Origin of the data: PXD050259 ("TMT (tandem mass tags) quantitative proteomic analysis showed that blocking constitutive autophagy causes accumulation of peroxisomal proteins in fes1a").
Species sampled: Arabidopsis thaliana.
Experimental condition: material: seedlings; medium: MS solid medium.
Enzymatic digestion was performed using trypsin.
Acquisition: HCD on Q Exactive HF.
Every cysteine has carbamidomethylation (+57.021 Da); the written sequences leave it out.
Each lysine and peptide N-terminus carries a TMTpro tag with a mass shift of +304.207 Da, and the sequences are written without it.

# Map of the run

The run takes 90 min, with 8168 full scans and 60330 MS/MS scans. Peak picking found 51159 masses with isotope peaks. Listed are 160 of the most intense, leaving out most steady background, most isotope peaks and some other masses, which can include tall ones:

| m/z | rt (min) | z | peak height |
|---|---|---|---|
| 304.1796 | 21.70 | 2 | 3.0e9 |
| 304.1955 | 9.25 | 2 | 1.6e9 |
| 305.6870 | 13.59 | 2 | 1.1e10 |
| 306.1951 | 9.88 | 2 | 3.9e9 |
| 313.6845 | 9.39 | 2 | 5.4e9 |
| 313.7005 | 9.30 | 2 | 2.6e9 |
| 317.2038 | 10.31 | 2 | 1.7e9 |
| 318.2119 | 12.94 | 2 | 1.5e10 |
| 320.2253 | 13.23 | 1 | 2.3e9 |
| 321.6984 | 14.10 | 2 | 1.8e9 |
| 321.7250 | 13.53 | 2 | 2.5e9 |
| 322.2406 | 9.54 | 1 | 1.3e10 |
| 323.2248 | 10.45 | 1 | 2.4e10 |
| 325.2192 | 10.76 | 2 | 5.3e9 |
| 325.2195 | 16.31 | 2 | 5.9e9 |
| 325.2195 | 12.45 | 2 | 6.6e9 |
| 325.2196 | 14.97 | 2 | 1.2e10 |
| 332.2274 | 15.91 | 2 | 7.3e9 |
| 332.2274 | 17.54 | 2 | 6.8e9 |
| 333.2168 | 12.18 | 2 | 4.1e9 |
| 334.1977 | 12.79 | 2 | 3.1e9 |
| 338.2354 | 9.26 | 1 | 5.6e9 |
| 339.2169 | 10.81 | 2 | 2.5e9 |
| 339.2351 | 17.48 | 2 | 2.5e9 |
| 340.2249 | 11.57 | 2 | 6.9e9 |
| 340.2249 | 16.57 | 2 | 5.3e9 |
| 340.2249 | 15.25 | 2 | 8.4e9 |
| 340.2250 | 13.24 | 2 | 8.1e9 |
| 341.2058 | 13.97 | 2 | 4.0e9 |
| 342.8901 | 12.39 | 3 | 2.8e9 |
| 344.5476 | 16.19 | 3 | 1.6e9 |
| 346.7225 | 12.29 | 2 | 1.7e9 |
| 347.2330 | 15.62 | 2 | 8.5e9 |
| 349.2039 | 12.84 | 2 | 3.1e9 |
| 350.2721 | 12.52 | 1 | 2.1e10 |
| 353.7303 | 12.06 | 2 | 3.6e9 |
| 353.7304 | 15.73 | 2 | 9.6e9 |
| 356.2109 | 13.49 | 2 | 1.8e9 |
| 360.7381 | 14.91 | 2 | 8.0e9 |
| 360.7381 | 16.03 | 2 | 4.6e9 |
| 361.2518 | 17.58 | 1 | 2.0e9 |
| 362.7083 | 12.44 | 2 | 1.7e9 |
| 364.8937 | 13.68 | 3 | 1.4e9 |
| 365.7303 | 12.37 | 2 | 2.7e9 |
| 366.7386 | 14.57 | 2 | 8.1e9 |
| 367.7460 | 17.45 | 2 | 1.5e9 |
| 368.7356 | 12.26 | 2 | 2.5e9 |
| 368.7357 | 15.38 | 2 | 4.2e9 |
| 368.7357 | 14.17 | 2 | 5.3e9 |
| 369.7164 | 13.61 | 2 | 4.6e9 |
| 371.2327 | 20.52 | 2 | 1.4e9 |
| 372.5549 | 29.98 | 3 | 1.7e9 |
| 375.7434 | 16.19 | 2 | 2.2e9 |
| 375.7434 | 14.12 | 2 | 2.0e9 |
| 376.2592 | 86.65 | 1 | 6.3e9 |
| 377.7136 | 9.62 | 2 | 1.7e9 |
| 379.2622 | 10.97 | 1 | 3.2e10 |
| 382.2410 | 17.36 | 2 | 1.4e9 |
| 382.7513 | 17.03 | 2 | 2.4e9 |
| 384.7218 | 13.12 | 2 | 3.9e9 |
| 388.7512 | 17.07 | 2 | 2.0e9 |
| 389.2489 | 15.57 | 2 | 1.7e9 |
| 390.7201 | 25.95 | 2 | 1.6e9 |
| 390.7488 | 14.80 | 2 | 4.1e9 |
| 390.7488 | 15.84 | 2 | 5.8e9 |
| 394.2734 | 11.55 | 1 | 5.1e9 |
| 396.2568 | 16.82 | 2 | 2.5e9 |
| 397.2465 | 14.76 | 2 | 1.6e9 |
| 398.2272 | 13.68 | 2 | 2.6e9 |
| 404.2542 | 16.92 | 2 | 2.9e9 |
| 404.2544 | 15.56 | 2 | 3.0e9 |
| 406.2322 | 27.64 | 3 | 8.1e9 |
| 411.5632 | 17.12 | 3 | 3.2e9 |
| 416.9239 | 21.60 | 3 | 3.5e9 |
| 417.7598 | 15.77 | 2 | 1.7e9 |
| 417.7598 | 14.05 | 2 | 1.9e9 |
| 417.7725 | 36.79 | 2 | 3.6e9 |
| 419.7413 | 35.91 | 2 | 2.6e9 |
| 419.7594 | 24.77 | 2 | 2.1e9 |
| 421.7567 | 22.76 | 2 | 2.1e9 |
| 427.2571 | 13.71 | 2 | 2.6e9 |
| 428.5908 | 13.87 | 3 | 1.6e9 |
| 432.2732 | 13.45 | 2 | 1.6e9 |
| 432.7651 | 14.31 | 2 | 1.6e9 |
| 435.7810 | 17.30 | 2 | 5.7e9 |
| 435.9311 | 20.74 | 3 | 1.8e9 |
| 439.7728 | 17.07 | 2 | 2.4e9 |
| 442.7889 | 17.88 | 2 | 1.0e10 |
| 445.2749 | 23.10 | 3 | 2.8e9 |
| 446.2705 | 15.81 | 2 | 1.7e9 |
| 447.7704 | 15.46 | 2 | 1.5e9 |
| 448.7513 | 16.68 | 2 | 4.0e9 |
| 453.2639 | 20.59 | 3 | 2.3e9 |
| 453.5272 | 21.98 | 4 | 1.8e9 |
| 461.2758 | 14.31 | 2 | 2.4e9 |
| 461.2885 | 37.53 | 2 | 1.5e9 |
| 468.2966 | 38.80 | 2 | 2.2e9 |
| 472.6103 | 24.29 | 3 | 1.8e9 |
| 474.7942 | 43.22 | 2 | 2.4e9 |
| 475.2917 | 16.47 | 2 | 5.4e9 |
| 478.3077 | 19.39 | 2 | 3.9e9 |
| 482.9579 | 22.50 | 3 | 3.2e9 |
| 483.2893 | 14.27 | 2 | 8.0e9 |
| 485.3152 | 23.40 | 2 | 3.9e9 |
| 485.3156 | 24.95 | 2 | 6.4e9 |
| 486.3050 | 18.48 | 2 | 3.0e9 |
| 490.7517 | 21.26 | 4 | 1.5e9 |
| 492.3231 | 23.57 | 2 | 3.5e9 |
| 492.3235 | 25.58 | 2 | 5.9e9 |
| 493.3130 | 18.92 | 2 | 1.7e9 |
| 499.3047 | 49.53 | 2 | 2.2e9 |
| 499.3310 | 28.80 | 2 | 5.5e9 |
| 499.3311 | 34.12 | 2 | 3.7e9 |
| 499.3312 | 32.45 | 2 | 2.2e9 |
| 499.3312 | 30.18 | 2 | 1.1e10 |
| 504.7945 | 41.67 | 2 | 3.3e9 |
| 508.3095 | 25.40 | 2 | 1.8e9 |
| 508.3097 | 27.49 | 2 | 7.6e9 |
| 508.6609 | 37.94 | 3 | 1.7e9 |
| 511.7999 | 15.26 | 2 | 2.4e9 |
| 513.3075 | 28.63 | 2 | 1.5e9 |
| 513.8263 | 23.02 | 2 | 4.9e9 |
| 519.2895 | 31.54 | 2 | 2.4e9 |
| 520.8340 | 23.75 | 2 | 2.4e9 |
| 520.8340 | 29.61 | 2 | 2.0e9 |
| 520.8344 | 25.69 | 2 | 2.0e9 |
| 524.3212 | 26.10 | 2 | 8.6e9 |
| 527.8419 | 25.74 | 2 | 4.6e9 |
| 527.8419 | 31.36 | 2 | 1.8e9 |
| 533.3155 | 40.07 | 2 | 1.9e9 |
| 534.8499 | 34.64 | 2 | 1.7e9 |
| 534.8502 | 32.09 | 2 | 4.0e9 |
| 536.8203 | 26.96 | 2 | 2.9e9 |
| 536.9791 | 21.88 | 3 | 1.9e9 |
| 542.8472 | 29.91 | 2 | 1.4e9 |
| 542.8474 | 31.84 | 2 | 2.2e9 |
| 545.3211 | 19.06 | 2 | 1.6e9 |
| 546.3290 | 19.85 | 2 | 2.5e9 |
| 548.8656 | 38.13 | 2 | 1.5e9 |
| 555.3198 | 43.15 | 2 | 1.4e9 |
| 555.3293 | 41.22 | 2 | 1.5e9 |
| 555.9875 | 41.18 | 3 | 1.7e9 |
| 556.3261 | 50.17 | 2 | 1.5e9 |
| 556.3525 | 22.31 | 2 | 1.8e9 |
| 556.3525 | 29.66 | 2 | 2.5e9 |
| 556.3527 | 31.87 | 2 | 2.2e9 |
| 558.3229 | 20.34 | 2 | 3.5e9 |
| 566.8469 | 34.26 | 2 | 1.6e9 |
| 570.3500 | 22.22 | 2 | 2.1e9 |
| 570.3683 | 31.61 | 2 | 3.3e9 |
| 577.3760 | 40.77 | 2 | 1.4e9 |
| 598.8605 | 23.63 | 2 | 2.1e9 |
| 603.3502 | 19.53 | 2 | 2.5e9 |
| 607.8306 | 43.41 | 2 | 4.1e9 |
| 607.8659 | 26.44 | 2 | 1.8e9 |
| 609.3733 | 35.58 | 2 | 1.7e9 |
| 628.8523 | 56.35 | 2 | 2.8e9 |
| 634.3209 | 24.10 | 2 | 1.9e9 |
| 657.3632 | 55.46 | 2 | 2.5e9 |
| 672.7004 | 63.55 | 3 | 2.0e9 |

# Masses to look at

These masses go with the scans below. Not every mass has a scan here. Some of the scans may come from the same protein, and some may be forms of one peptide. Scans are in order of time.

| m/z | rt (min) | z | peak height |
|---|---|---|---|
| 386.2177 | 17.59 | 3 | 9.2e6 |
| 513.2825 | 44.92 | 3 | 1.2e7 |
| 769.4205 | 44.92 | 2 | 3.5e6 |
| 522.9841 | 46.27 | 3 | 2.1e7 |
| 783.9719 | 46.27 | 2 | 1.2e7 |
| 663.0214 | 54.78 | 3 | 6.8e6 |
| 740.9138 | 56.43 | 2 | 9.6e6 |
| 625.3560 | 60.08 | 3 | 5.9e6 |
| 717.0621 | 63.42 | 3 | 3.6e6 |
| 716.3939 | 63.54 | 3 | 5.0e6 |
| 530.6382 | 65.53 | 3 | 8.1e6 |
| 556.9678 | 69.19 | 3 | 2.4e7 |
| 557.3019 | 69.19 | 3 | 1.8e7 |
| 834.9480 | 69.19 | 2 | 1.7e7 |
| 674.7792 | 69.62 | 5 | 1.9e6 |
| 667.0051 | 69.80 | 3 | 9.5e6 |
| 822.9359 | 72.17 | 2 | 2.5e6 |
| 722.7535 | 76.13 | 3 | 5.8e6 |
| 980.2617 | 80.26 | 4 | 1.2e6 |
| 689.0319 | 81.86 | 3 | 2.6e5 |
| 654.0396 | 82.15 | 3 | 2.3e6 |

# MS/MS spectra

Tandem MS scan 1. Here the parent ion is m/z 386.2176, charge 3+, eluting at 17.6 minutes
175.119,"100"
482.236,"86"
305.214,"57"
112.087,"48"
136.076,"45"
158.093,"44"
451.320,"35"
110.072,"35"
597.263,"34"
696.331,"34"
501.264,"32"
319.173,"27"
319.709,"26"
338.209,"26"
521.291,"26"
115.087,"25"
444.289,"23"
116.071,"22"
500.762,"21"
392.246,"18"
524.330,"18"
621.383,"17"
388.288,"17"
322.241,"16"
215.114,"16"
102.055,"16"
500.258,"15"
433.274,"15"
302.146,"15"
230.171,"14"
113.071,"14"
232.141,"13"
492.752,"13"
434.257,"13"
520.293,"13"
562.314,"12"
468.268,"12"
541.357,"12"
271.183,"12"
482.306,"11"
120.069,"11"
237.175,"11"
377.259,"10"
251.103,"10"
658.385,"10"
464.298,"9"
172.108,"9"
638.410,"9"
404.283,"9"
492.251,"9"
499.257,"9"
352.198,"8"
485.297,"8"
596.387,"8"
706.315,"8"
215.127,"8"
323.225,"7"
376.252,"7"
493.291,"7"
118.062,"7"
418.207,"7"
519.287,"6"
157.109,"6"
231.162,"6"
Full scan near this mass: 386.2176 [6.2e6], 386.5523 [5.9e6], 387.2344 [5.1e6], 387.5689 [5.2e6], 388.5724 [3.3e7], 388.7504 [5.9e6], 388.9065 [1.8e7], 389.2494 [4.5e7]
Leading candidate: RVDYSGR (confidence 0.99)
Marked peaks: 112.09 R-17 immonium, 136.08 Y immonium, 157.11 y1-18, 158.09 y1-17, 175.12 y1, 215.11 y2-17, 231.16 b1(2+), 232.14 y2, 302.15 y3-17, 305.21 whole tag, 319.17 y3, 338.21 b3(2+), 482.24 y4, 597.26 y5, 658.39 b3-17, 696.33 y6

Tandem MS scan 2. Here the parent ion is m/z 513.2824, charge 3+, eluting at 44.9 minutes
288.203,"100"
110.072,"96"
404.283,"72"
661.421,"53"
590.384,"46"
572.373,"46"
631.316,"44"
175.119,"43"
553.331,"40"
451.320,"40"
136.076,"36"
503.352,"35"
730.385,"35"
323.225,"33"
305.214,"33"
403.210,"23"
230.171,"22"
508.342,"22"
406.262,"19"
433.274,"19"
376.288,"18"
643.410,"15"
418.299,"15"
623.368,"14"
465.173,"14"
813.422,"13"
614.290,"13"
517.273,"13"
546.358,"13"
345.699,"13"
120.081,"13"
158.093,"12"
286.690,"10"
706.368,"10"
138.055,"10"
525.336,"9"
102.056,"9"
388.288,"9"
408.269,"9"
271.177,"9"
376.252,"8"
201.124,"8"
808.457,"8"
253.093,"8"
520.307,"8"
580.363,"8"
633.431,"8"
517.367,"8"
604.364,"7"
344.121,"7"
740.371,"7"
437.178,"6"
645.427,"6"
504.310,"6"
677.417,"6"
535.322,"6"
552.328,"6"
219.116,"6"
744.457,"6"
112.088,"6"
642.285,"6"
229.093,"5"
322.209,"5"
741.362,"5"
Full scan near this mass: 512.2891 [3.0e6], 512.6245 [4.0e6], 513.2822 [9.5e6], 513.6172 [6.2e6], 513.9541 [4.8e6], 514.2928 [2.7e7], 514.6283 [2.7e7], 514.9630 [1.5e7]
Leading candidate: VVSAM(ox)VNNDLR (confidence 0.99)
Marked peaks: 112.09 R-17 immonium, 158.09 y1-17, 175.12 y1, 229.09 int NN, 271.18 y2-17, 288.20 y2, 305.21 whole tag, 344.12 int NND, 376.29 a1, 404.28 b1, 503.35 b2, 517.27 y4, 572.37 b3-18, 590.38 b3, 614.29 y5-17, 631.32 y5, 643.41 b4-18, 661.42 b4, 730.39 y6, 744.46 b5-64, 808.46 b5, 813.42 y7-64

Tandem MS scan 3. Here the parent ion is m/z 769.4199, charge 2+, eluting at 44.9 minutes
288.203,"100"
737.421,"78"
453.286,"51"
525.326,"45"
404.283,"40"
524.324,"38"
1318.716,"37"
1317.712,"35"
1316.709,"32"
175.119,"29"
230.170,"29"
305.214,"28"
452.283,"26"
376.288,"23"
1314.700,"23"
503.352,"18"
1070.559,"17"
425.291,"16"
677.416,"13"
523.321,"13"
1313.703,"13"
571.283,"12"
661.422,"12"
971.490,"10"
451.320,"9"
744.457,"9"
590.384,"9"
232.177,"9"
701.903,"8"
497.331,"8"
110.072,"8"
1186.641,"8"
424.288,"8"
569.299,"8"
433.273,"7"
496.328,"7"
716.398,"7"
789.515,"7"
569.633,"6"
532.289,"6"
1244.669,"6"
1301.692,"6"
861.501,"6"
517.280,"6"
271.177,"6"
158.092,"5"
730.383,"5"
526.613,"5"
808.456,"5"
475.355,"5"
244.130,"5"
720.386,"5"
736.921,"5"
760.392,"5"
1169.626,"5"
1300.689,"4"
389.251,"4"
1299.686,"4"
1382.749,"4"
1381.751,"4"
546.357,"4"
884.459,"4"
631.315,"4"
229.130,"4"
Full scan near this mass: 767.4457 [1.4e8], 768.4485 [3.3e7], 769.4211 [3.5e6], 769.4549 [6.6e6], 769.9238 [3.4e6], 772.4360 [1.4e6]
The same neutral mass as scan 2, at another charge and at about the same time. Shared peaks include scan 2's b2, b3, b4, b5, y1, y2, y5 and y6.
Leading candidate: VVSAM(ox)VNNDLR (confidence 0.99)
Marked peaks: 158.09 y1-17, 175.12 y1, 271.18 y2-17, 288.20 y2, 305.21 whole tag, 376.29 a1, 404.28 b1, 475.36 a2, 503.35 b2, 590.38 b3, 631.32 y5, 661.42 b4, 730.38 y6, 737.42 precursor-64(2+), 744.46 b5-64, 808.46 b5, 884.46 y8-64, 971.49 y9-64, 1070.56 y10-64, 1186.64 b9-64

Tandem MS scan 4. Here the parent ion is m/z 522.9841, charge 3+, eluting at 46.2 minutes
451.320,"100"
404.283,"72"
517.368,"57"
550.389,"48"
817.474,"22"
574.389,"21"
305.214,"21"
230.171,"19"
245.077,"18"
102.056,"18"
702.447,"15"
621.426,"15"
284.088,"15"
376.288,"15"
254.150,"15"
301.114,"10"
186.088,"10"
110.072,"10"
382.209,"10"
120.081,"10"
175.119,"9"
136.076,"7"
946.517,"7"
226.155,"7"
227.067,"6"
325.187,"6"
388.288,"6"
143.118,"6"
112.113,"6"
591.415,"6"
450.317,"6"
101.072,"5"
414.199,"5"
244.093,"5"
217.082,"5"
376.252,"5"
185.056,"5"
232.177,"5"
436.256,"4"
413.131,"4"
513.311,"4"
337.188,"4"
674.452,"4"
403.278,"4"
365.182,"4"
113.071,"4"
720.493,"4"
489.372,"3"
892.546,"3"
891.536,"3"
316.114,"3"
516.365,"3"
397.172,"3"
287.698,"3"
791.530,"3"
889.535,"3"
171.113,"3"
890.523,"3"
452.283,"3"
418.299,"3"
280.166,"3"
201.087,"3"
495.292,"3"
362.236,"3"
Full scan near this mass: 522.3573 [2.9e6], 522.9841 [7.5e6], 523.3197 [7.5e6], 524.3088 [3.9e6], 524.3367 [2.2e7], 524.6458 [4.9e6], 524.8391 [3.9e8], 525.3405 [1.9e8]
Leading candidate: VIGQDEAVK (confidence 0.99)
Marked peaks: 101.07 Q immonium, 102.06 E immonium, 143.12 int IG-28, 171.11 int IG, 186.09 int GQ, 201.09 int EA, 217.08 int DE-28, 227.07 int DE-18, 244.09 int QD, 245.08 int DE, 301.11 int GQD, 305.21 whole tag, 316.11 int DEA, 376.29 a1, 404.28 b1, 414.20 int IGQD, 451.32 y1, 489.37 a2, 517.37 b2, 550.39 y2, 574.39 b3, 621.43 y3, 674.45 a4, 702.45 b4, 817.47 b5, 946.52 b6

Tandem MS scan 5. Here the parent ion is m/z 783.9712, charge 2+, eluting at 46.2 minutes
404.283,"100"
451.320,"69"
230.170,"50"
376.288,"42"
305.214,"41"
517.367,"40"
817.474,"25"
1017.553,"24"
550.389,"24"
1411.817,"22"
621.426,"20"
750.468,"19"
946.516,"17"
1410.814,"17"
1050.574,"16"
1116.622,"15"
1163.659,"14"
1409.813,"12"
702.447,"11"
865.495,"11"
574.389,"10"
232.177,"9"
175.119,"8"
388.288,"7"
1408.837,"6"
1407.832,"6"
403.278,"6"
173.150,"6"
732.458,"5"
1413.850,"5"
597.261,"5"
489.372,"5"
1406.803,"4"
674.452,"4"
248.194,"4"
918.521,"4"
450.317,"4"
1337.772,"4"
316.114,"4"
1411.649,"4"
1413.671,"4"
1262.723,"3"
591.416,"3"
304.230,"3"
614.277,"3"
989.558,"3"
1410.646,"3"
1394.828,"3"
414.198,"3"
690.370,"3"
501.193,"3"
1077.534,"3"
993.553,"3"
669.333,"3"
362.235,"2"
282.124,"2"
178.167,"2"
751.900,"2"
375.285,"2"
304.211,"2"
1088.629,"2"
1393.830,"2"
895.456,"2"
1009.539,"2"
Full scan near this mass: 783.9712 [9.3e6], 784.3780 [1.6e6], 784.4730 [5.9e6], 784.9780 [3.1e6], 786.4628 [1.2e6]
The same neutral mass as scan 4, at another charge and at about the same time. Recurring here: scan 4's b2, b3, b4, b5, b6, y1, y2 and y3.
Leading candidate: VIGQDEAVK (confidence 0.99)
Marked peaks: 305.21 whole tag, 316.11 int DEA, 376.29 a1, 404.28 b1, 414.20 int IGQD, 451.32 y1, 489.37 a2, 517.37 b2, 550.39 y2, 574.39 b3, 621.43 y3, 674.45 a4, 702.45 b4, 732.46 y4-18, 750.47 y4, 817.47 b5, 865.50 y5, 918.52 a6, 946.52 b6, 989.56 a7, 993.55 y6, 1017.55 b7, 1050.57 y7, 1088.63 a8, 1116.62 b8, 1163.66 y8

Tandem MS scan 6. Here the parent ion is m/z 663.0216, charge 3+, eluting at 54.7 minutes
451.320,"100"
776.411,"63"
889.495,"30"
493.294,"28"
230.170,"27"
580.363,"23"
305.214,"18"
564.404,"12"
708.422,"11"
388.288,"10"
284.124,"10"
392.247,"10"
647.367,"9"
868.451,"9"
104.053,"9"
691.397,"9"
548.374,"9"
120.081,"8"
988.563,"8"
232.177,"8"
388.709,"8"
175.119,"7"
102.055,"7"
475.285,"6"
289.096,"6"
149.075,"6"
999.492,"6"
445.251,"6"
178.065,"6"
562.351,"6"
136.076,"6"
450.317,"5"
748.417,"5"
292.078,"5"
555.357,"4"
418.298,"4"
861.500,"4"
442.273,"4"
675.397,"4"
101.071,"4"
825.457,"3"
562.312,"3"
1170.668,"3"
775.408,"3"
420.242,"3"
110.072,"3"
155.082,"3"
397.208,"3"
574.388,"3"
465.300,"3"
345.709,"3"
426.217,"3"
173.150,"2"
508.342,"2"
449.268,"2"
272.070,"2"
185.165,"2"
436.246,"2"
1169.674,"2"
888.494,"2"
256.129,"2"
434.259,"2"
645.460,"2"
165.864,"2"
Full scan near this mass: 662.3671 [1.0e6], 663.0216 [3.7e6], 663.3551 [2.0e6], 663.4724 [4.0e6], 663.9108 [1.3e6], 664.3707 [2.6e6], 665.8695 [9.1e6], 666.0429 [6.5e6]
Leading candidate: STPGELVMCQEK (confidence 0.99)
Marked peaks: 101.07 Q immonium, 102.06 E immonium, 104.05 M immonium, 155.08 int PG, 256.13 int TPG, 284.12 int PGE, 289.10 int CQ, 292.08 int MC, 305.21 whole tag, 345.71 y3-18(2+), 392.25 b1, 397.21 int PGEL, 426.22 y4-17(2+), 451.32 y1, 465.30 a2, 475.29 b2-18, 493.29 b2, 562.35 a3, 580.36 y2, 647.37 b4, 691.40 y3-17, 708.42 y3, 748.42 a5, 776.41 b5, 861.50 a6, 868.45 y4, 889.50 b6, 988.56 b7, 999.49 y5

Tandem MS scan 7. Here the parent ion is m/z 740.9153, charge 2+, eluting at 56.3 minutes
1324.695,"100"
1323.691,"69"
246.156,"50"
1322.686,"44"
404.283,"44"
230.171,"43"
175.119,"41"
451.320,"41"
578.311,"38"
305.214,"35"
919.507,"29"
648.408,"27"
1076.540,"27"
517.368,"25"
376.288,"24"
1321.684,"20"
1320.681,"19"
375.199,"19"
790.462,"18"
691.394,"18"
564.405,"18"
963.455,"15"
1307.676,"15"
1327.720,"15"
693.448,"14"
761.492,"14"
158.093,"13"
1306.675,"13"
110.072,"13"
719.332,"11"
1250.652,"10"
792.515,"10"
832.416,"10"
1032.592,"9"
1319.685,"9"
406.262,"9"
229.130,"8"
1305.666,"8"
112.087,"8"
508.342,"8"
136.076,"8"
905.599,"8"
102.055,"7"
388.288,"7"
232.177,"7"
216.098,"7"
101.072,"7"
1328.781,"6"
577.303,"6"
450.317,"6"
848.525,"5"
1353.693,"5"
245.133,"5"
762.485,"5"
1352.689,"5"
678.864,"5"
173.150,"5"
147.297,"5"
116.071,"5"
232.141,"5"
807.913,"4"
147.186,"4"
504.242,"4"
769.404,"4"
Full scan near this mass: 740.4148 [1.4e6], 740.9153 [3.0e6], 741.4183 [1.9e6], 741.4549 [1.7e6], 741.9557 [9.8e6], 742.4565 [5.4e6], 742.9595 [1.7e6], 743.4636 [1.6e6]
Leading candidate: VIMLSQEEAR with an M+1 precursor (confidence 0.99)
Marked peaks: 101.07 Q immonium, 102.06 E immonium, 112.09 R-17 immonium, 158.09 y1-17, 175.12 y1, 229.13 y2-17, 246.16 y2, 305.21 whole tag, 375.20 y3, 376.29 a1, 404.28 b1, 504.24 y4, 517.37 b2, 648.41 b3, 719.33 y6, 761.49 b4, 832.42 y7, 848.53 b5, 963.46 y8, 1076.54 y9

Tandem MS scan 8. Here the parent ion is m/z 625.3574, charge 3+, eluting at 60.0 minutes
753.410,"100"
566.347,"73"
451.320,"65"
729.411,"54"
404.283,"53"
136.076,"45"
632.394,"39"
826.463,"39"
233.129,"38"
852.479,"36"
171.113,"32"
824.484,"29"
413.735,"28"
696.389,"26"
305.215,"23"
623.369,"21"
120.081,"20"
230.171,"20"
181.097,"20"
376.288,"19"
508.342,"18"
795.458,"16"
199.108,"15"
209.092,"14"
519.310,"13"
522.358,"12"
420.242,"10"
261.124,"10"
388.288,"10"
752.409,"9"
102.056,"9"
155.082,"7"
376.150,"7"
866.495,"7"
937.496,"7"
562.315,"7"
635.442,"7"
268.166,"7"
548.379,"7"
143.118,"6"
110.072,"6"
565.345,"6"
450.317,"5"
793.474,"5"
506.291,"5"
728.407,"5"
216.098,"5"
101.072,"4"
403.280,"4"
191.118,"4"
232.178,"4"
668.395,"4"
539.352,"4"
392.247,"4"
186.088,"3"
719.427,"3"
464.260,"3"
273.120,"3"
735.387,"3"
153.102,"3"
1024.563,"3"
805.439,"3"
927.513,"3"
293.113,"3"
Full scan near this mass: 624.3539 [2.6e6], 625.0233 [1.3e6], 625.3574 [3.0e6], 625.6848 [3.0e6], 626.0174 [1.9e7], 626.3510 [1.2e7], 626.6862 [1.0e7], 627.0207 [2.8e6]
Leading candidate: DVLYASQGIDGK (confidence 0.99)
Marked peaks: 101.07 Q immonium, 136.08 Y immonium, 273.12 int SQG, 305.22 whole tag, 392.25 a1, 420.24 b1, 451.32 y1, 508.34 y2, 519.31 b2, 623.37 y3, 632.39 b3, 719.43 y4-17, 793.47 y5, 795.46 b4, 866.50 b5
Another precursor seems to contribute: VYEGVPTPYDK (3+), giving 566.35 y2, 696.39 b3, 729.41 y3, 753.41 b4, 826.46 y4, 852.48 b5, 927.51 y5, 1024.56 y6

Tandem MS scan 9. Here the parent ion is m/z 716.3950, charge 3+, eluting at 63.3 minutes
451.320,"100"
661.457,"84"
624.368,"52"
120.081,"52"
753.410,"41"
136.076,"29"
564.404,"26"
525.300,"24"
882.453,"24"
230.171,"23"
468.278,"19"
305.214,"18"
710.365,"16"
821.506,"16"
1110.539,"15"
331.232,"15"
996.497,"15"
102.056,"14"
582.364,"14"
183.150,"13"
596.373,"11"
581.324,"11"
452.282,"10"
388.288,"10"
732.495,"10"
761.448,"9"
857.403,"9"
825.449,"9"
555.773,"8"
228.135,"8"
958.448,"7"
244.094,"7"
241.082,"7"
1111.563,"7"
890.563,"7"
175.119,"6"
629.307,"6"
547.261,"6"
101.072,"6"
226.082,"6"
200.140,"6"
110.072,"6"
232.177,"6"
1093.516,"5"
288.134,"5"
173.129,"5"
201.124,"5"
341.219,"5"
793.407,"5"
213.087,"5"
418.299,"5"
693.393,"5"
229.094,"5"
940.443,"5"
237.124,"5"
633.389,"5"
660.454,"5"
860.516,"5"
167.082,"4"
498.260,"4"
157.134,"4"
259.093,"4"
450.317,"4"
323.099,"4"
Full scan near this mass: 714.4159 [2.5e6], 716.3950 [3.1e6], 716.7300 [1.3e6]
Leading candidate: YGVEENNFGTAPLK (confidence 0.99)
Marked peaks: 102.06 E immonium, 120.08 F immonium, 136.08 Y immonium, 226.08 int EN-18, 229.09 int NN, 241.08 int EE-18, 244.09 int EN, 259.09 int EE, 305.21 whole tag, 331.23 y3(2+), 451.32 y1, 468.28 b1, 525.30 b2, 564.40 y2, 596.37 a3, 624.37 b3, 661.46 y3, 732.50 y4, 753.41 b4, 882.45 b5, 890.56 y6, 996.50 b6, 1093.52 b7-17, 1110.54 b7

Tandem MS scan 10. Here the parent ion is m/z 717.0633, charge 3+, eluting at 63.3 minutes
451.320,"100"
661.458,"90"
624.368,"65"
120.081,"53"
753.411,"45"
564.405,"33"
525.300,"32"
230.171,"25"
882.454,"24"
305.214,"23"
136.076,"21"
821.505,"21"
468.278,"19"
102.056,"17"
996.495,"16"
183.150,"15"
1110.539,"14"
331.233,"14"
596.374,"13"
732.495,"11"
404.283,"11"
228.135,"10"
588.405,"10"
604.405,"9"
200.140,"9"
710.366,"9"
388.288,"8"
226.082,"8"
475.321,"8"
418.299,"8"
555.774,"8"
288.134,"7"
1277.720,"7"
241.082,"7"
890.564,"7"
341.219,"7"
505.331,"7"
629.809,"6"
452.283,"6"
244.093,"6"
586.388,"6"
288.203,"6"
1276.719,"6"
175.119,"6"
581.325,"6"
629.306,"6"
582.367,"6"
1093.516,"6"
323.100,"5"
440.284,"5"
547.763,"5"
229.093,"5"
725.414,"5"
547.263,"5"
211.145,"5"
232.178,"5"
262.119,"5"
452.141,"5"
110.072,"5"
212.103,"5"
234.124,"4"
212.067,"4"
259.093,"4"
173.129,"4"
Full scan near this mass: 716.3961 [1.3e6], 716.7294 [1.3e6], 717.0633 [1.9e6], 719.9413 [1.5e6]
Leading candidate: YGVEENNFGTAPLK with an M+2 precursor (confidence 0.99)
Marked peaks: 102.06 E immonium, 120.08 F immonium, 136.08 Y immonium, 183.15 int PL-28, 211.15 int PL, 226.08 int EN-18, 229.09 int NN, 234.12 int NF-28, 241.08 int EE-18, 244.09 int EN, 259.09 int EE, 262.12 int NF, 305.21 whole tag, 331.23 y3(2+), 440.28 a1, 451.32 y1, 468.28 b1, 525.30 b2, 564.41 y2, 596.37 a3, 624.37 b3, 661.46 y3, 725.41 a4, 732.50 y4, 753.41 b4, 882.45 b5, 890.56 y6, 996.50 b6, 1093.52 b7-17, 1110.54 b7

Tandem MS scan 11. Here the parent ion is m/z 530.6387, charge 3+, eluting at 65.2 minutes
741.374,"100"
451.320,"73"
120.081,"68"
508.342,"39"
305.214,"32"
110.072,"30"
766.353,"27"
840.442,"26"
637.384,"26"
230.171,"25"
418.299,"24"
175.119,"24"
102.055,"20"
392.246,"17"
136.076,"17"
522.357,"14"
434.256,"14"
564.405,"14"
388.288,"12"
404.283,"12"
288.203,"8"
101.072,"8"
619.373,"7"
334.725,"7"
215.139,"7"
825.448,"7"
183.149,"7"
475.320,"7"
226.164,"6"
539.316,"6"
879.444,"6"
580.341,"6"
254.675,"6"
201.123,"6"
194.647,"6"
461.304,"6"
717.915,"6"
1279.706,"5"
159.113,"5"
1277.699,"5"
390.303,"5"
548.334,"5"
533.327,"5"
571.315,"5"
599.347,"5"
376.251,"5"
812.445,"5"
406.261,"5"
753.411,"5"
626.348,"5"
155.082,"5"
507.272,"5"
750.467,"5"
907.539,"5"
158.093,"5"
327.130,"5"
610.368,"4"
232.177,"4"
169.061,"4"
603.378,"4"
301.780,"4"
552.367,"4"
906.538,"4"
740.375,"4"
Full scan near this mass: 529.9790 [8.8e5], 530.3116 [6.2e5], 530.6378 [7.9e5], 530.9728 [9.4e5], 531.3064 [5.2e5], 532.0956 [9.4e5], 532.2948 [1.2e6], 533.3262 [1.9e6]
Leading candidate: SFSDVIEGK (confidence 0.99)
Marked peaks: 102.06 E immonium, 120.08 F immonium, 226.16 y1(2+), 254.68 y2(2+), 305.21 whole tag, 392.25 b1, 451.32 y1, 508.34 y2, 539.32 b2, 619.37 y3-18, 626.35 b3, 637.38 y3, 741.37 b4, 750.47 y4, 812.45 a5, 840.44 b5

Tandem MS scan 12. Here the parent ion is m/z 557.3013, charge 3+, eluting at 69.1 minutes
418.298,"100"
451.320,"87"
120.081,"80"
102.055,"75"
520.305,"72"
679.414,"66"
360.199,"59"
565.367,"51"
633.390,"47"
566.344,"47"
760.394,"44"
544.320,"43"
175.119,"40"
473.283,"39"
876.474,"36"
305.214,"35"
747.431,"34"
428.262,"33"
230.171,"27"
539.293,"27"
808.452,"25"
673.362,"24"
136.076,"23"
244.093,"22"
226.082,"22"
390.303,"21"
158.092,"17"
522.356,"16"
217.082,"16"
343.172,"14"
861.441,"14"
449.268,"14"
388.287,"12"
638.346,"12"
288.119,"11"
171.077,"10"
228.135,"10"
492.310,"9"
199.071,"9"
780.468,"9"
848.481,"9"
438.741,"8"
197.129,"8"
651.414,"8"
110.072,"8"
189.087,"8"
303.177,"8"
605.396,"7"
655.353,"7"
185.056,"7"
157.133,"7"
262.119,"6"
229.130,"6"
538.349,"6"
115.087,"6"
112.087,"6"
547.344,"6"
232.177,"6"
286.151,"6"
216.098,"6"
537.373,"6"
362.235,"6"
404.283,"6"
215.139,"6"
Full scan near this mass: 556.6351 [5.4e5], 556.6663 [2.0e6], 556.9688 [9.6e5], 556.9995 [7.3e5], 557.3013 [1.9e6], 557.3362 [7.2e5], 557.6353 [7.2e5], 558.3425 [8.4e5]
Leading candidate: LFNETSEALGGAR with an M+1 precursor (confidence 0.99)
Marked peaks: 102.06 E immonium, 112.09 R-17 immonium, 120.08 F immonium, 158.09 y1-17, 171.08 int TS-18, 175.12 y1, 189.09 int TS, 199.07 int SE-18, 216.10 int NE-28, 217.08 int SE, 226.08 int NE-18, 228.14 int LGG, 229.13 y2-17, 244.09 int NE, 262.12 int FN, 286.15 y3-17, 288.12 int SEA, 303.18 y3, 305.21 whole tag, 343.17 y4-17, 360.20 y4, 390.30 a1, 418.30 b1, 473.28 y5, 537.37 a2, 544.32 y6, 565.37 b2, 651.41 a3, 655.35 y7-18, 673.36 y7, 679.41 b3, 760.39 y8, 808.45 b4, 861.44 y9

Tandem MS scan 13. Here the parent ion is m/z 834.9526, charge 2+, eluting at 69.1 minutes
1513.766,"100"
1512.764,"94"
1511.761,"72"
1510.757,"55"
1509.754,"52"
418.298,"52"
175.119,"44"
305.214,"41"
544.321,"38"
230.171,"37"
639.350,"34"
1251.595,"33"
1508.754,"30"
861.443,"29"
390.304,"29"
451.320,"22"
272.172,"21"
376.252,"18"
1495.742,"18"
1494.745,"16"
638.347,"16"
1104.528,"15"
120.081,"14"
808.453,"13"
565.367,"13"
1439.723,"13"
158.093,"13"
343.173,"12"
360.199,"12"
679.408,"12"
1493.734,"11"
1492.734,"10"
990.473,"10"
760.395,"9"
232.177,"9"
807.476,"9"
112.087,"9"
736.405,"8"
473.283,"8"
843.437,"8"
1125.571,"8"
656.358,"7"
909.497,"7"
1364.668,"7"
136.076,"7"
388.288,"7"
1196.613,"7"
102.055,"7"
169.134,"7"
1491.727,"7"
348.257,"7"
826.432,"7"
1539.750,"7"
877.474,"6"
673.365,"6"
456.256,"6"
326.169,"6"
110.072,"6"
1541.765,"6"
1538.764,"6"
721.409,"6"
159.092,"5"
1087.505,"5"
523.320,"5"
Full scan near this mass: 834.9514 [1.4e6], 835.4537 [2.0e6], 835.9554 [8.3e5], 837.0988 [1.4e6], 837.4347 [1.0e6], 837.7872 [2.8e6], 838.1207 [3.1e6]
Leading candidate: LFNETSEALGGAR (confidence 0.90)
Marked peaks: 102.06 E immonium, 112.09 R-17 immonium, 120.08 F immonium, 158.09 y1-17, 175.12 y1, 305.21 whole tag, 343.17 y4-17, 360.20 y4, 390.30 a1, 418.30 b1, 456.26 y5-17, 473.28 y5, 544.32 y6, 565.37 b2, 673.37 y7, 679.41 b3, 760.40 y8, 808.45 b4, 826.43 precursor-17(2+), 843.44 y9-18, 861.44 y9, 909.50 b5, 1087.51 y11-17, 1104.53 y11, 1125.57 b7, 1196.61 b8, 1251.60 y12

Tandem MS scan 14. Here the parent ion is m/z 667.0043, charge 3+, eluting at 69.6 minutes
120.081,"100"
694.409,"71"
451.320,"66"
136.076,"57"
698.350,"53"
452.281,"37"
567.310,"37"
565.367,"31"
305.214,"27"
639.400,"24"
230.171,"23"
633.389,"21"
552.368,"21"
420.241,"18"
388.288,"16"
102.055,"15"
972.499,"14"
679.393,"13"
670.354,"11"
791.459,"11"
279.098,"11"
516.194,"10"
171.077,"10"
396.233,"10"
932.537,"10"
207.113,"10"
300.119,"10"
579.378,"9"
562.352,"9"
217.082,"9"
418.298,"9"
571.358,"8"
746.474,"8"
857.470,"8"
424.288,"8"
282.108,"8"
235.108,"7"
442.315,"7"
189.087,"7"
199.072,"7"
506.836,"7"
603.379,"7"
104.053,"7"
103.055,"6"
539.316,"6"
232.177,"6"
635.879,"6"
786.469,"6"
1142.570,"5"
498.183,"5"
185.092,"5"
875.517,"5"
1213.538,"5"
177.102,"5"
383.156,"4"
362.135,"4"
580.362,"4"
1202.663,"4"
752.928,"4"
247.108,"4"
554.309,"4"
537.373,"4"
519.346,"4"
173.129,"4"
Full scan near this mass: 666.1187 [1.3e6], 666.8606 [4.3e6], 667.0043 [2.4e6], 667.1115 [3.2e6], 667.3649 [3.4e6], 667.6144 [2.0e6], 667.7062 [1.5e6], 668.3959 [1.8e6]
Leading candidate: DFMPSDTDFSTK (confidence 0.99)
Marked peaks: 104.05 M immonium, 120.08 F immonium, 282.11 int PSD-18, 300.12 int PSD, 305.21 whole tag, 420.24 b1, 451.32 y1, 516.19 int PSDTD, 539.32 a2, 552.37 y2, 567.31 b2, 639.40 y3, 670.35 a3, 698.35 b3, 786.47 y4, 1213.54 b8

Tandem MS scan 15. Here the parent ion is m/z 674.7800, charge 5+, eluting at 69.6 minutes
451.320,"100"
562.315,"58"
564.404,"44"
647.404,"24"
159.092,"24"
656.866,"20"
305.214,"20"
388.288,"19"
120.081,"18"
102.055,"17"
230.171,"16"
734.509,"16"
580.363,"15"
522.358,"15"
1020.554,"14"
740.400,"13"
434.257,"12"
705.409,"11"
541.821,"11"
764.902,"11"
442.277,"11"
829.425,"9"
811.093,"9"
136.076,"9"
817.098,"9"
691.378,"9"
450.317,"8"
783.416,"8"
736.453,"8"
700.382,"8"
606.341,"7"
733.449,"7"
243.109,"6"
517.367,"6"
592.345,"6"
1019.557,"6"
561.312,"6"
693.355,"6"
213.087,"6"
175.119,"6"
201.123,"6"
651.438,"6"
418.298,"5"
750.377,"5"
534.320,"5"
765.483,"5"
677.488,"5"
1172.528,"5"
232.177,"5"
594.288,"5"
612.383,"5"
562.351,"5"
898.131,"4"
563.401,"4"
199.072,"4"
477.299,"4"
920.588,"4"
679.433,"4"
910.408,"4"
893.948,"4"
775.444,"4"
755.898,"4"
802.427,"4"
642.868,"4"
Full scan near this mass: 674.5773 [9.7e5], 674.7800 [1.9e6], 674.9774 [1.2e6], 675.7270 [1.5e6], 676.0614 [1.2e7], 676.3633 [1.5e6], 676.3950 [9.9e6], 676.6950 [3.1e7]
Leading candidate: KSEETESEEEKETWGLLK with an M+1 precursor (confidence 0.99)
Marked peaks: 102.06 E immonium, 159.09 W immonium, 305.21 whole tag, 451.32 y1, 477.30 b3(2+), 541.82 b4(2+), 562.35 int EK, 564.40 y2, 592.35 b5(2+), 656.87 b6(2+), 677.49 y3, 691.38 b7-18(2+), 700.38 b7(2+), 734.51 y4, 740.40 b11(3+), 755.90 b8-18(2+), 764.90 b8(2+), 783.42 b12(3+), 817.10 b13(3+), 829.43 b9(2+), 893.95 b10(2+), 898.13 b15(3+), 920.59 y5, 1020.55 y12-17(2+)

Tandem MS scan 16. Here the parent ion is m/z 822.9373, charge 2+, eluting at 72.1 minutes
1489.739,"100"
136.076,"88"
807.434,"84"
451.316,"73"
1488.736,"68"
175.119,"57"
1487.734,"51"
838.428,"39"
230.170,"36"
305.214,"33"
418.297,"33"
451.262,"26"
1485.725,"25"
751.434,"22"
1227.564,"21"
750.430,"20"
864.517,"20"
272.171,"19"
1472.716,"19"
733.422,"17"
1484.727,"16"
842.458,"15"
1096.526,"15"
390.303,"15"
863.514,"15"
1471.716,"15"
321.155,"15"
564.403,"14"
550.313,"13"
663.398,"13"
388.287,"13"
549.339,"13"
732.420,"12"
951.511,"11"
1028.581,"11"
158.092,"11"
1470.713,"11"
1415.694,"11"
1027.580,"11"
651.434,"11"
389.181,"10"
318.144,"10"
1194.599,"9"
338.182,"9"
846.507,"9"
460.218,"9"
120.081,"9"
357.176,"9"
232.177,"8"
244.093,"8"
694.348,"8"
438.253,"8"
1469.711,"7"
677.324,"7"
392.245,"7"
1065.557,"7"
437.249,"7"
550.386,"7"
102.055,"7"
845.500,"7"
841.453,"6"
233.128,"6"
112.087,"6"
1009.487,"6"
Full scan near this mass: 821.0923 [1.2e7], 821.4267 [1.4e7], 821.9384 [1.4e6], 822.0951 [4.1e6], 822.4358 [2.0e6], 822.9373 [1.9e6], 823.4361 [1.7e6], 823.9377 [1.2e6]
Leading candidate: LMSSDINELYR (confidence 0.99)
Marked peaks: 102.06 E immonium, 112.09 R-17 immonium, 136.08 Y immonium, 158.09 y1-17, 175.12 y1, 305.21 whole tag, 321.16 y2-17, 338.18 y2, 357.18 int INE, 390.30 a1, 418.30 b1, 451.26 y3, 549.34 b2, 677.32 y5-17, 694.35 y5, 807.43 y6, 838.43 b5, 951.51 b6, 1009.49 y8, 1065.56 b7, 1096.53 y9, 1194.60 b8, 1227.56 y10

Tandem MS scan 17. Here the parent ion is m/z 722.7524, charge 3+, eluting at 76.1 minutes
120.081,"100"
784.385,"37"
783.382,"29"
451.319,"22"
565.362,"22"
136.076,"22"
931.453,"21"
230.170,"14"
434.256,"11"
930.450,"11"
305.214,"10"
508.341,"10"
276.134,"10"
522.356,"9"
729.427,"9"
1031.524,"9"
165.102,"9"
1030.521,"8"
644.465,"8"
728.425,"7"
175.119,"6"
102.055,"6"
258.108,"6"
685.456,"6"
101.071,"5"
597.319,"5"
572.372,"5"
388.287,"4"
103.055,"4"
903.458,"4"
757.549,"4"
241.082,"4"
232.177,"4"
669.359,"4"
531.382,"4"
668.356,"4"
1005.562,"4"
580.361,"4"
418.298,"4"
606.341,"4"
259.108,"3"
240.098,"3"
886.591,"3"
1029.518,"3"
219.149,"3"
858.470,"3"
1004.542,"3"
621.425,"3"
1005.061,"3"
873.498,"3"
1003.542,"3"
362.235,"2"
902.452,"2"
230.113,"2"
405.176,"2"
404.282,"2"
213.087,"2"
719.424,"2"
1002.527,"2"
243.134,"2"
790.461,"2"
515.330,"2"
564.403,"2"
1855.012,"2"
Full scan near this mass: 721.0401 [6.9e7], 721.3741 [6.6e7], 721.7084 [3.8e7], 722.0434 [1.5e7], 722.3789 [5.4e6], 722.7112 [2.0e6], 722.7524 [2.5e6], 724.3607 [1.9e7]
Leading candidate: LLILEGGSEEAEVAK (confidence 0.90)
Marked peaks: 102.06 E immonium, 305.21 whole tag, 418.30 b1, 451.32 y1, 522.36 y2, 531.38 b2, 621.43 y3, 644.47 b3, 757.55 b4, 886.59 b5

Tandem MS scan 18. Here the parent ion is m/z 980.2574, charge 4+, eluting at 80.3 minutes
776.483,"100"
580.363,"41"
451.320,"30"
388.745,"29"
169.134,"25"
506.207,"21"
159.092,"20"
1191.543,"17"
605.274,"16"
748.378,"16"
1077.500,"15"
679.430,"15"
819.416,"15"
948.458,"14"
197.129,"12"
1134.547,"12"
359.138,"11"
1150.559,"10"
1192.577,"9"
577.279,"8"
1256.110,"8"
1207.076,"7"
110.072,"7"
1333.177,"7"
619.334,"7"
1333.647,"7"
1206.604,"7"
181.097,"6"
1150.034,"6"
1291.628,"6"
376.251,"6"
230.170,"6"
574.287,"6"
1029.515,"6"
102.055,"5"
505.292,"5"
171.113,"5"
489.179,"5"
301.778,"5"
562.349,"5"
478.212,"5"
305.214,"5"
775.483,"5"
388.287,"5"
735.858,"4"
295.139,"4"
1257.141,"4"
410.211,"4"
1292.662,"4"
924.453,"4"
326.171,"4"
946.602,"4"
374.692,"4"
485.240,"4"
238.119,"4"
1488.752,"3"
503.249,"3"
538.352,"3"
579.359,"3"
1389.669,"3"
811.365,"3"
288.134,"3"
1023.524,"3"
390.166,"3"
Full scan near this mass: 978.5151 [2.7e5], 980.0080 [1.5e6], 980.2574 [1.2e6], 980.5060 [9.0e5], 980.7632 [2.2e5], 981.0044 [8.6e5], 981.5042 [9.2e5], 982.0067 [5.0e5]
Leading candidate: AENEAEEGGPTVTESDIQHIVATWTGIPVEK with an M+2 precursor (confidence 0.99)
Marked peaks: 102.06 E immonium, 110.07 H immonium, 159.09 W immonium, 169.13 int PV-28, 171.11 int VA, 197.13 int PV, 288.13 int TW, 305.21 whole tag, 326.17 int PVE, 376.25 b1, 388.75 y4(2+), 451.32 y1, 505.29 b2, 562.35 y2-18, 580.36 y2, 619.33 b3, 679.43 y3, 748.38 b4, 776.48 y4, 819.42 b5, 948.46 b6, 1077.50 b7, 1150.03 b19(2+), 1191.54 b9, 1256.11 b21(2+), 1291.63 b22(2+), 1333.65 b23-17(2+)

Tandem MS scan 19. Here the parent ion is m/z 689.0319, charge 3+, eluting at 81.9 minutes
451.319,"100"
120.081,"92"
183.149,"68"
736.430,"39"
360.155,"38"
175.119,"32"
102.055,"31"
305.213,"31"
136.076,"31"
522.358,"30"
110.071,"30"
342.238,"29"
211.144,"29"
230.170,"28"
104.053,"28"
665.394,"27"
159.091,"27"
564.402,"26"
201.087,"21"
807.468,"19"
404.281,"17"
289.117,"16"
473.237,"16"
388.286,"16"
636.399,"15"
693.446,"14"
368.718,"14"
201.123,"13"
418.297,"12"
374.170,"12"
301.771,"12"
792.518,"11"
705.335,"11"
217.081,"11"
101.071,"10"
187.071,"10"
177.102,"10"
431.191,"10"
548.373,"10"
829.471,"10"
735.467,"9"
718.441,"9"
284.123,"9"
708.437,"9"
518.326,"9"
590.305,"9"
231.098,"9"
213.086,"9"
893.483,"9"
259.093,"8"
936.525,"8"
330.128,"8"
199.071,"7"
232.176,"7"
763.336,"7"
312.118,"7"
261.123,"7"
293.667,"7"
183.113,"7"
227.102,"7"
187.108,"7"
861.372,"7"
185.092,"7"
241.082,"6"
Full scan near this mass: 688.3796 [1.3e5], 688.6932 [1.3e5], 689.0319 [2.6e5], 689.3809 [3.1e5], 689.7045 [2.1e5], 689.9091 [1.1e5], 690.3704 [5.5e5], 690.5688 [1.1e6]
Leading candidate: VGGFAAEEAMEDPIPIL with an M+2 precursor (confidence 0.90)
Marked peaks: 102.06 E immonium, 104.05 M immonium, 120.08 F immonium, 305.21 whole tag, 312.12 int AEE-18, 330.13 int AEE, 342.24 y3, 404.28 b1, 518.33 b3, 665.39 b4, 708.44 a5, 736.43 b5, 807.47 b6

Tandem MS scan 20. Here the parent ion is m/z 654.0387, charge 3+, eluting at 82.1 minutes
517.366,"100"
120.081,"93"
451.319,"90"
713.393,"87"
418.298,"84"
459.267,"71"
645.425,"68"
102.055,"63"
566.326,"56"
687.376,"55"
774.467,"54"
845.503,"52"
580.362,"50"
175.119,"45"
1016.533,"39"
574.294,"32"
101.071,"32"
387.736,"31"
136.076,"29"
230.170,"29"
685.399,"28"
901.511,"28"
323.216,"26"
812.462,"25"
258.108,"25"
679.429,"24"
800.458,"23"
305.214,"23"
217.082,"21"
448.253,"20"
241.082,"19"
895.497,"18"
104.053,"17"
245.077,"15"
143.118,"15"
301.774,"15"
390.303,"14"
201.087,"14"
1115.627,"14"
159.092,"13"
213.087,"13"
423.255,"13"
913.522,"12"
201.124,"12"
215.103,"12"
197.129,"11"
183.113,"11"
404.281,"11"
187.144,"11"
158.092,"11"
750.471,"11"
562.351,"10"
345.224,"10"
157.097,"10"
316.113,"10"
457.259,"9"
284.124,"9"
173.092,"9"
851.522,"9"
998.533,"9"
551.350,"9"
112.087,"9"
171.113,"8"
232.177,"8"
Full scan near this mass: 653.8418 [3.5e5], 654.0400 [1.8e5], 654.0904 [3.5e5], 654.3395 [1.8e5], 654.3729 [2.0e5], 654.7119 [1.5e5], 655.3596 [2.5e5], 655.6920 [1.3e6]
Leading candidate: LVQEAVDTLLDNGIR (confidence 0.99)
Marked peaks: 101.07 Q immonium, 102.06 E immonium, 112.09 R-17 immonium, 158.09 y1-17, 175.12 y1, 305.21 whole tag, 345.22 y3, 390.30 a1, 418.30 b1, 459.27 y4, 517.37 b2, 574.29 y5, 645.43 b3, 687.38 y6, 774.47 b4, 800.46 y7, 845.50 b5, 901.51 y8, 998.53 y9-18, 1016.53 y9

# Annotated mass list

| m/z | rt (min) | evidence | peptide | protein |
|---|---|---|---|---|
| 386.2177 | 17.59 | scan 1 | RVDYSGR | rpoC1 |
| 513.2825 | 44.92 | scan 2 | VVSAM(ox)VNNDLR | SEC31B |
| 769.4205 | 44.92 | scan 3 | VVSAM(ox)VNNDLR | SEC31B |
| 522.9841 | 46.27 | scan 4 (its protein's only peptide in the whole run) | VIGQDEAVK | CLPC2 (rests on one peptide) |
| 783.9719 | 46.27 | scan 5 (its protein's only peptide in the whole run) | VIGQDEAVK | CLPC2 (rests on one peptide) |
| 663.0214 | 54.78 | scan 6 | STPGELVMCQEK | rpoC1 |
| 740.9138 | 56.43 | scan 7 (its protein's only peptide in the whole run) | VIMLSQEEAR with an M+1 precursor | CLPC2 (rests on one peptide) |
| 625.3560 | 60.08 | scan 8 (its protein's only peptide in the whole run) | DVLYASQGIDGK | GCP3 (rests on one peptide) |
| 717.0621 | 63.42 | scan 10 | YGVEENNFGTAPLK with an M+2 precursor | SEC31B |
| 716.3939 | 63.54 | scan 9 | YGVEENNFGTAPLK | SEC31B |
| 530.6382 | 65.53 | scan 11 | SFSDVIEGK | rpoC1 |
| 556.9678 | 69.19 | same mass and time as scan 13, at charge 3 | LFNETSEALGGAR | SEC31B |
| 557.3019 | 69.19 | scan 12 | LFNETSEALGGAR with an M+1 precursor | SEC31B |
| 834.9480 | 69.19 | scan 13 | LFNETSEALGGAR | SEC31B |
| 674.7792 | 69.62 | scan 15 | KSEETESEEEKETWGLLK with an M+1 precursor | SEC31B |
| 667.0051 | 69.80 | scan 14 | DFMPSDTDFSTK | SEC31B |
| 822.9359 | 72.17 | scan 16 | LMSSDINELYR | rpoC1 |
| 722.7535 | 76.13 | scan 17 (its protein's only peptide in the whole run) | LLILEGGSEEAEVAK | hypothetical protein (A0A7G2E854) (rests on one peptide) |
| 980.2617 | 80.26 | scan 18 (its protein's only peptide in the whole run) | AENEAEEGGPTVTESDIQHIVATWTGIPVEK with an M+2 precursor | CLPC2 (rests on one peptide) |
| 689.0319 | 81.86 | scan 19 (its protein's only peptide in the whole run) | VGGFAAEEAMEDPIPIL with an M+2 precursor | CLPC2 (rests on one peptide) |
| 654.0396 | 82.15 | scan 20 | LVQEAVDTLLDNGIR | rpoC1 |

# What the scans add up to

- Scans 1, 6, 11, 16 and 20: 5 peptides of DNA-directed RNA polymerase subunit beta' (rpoC1, P56763). These scans cover residues 287-297, 315-341, 355-363 and 375-381 of its 680 residues.
- Scans 2, 3, 9, 10, 12, 13, 14 and 15: 5 peptides of Protein transport protein SEC31 homolog B (SEC31B, Q8L611). These scans cover residues 342-355, 430-447, 534-545, 623-633 and 1007-1019 of its 1104 residues.
- Scans 4, 5, 7, 18 and 19: 4 peptides of Chaperone protein ClpC2, chloroplastic (CLPC2, Q9SXJ7). These scans cover residues 125-134, 581-611, 631-639 and 936-952 of its 952 residues.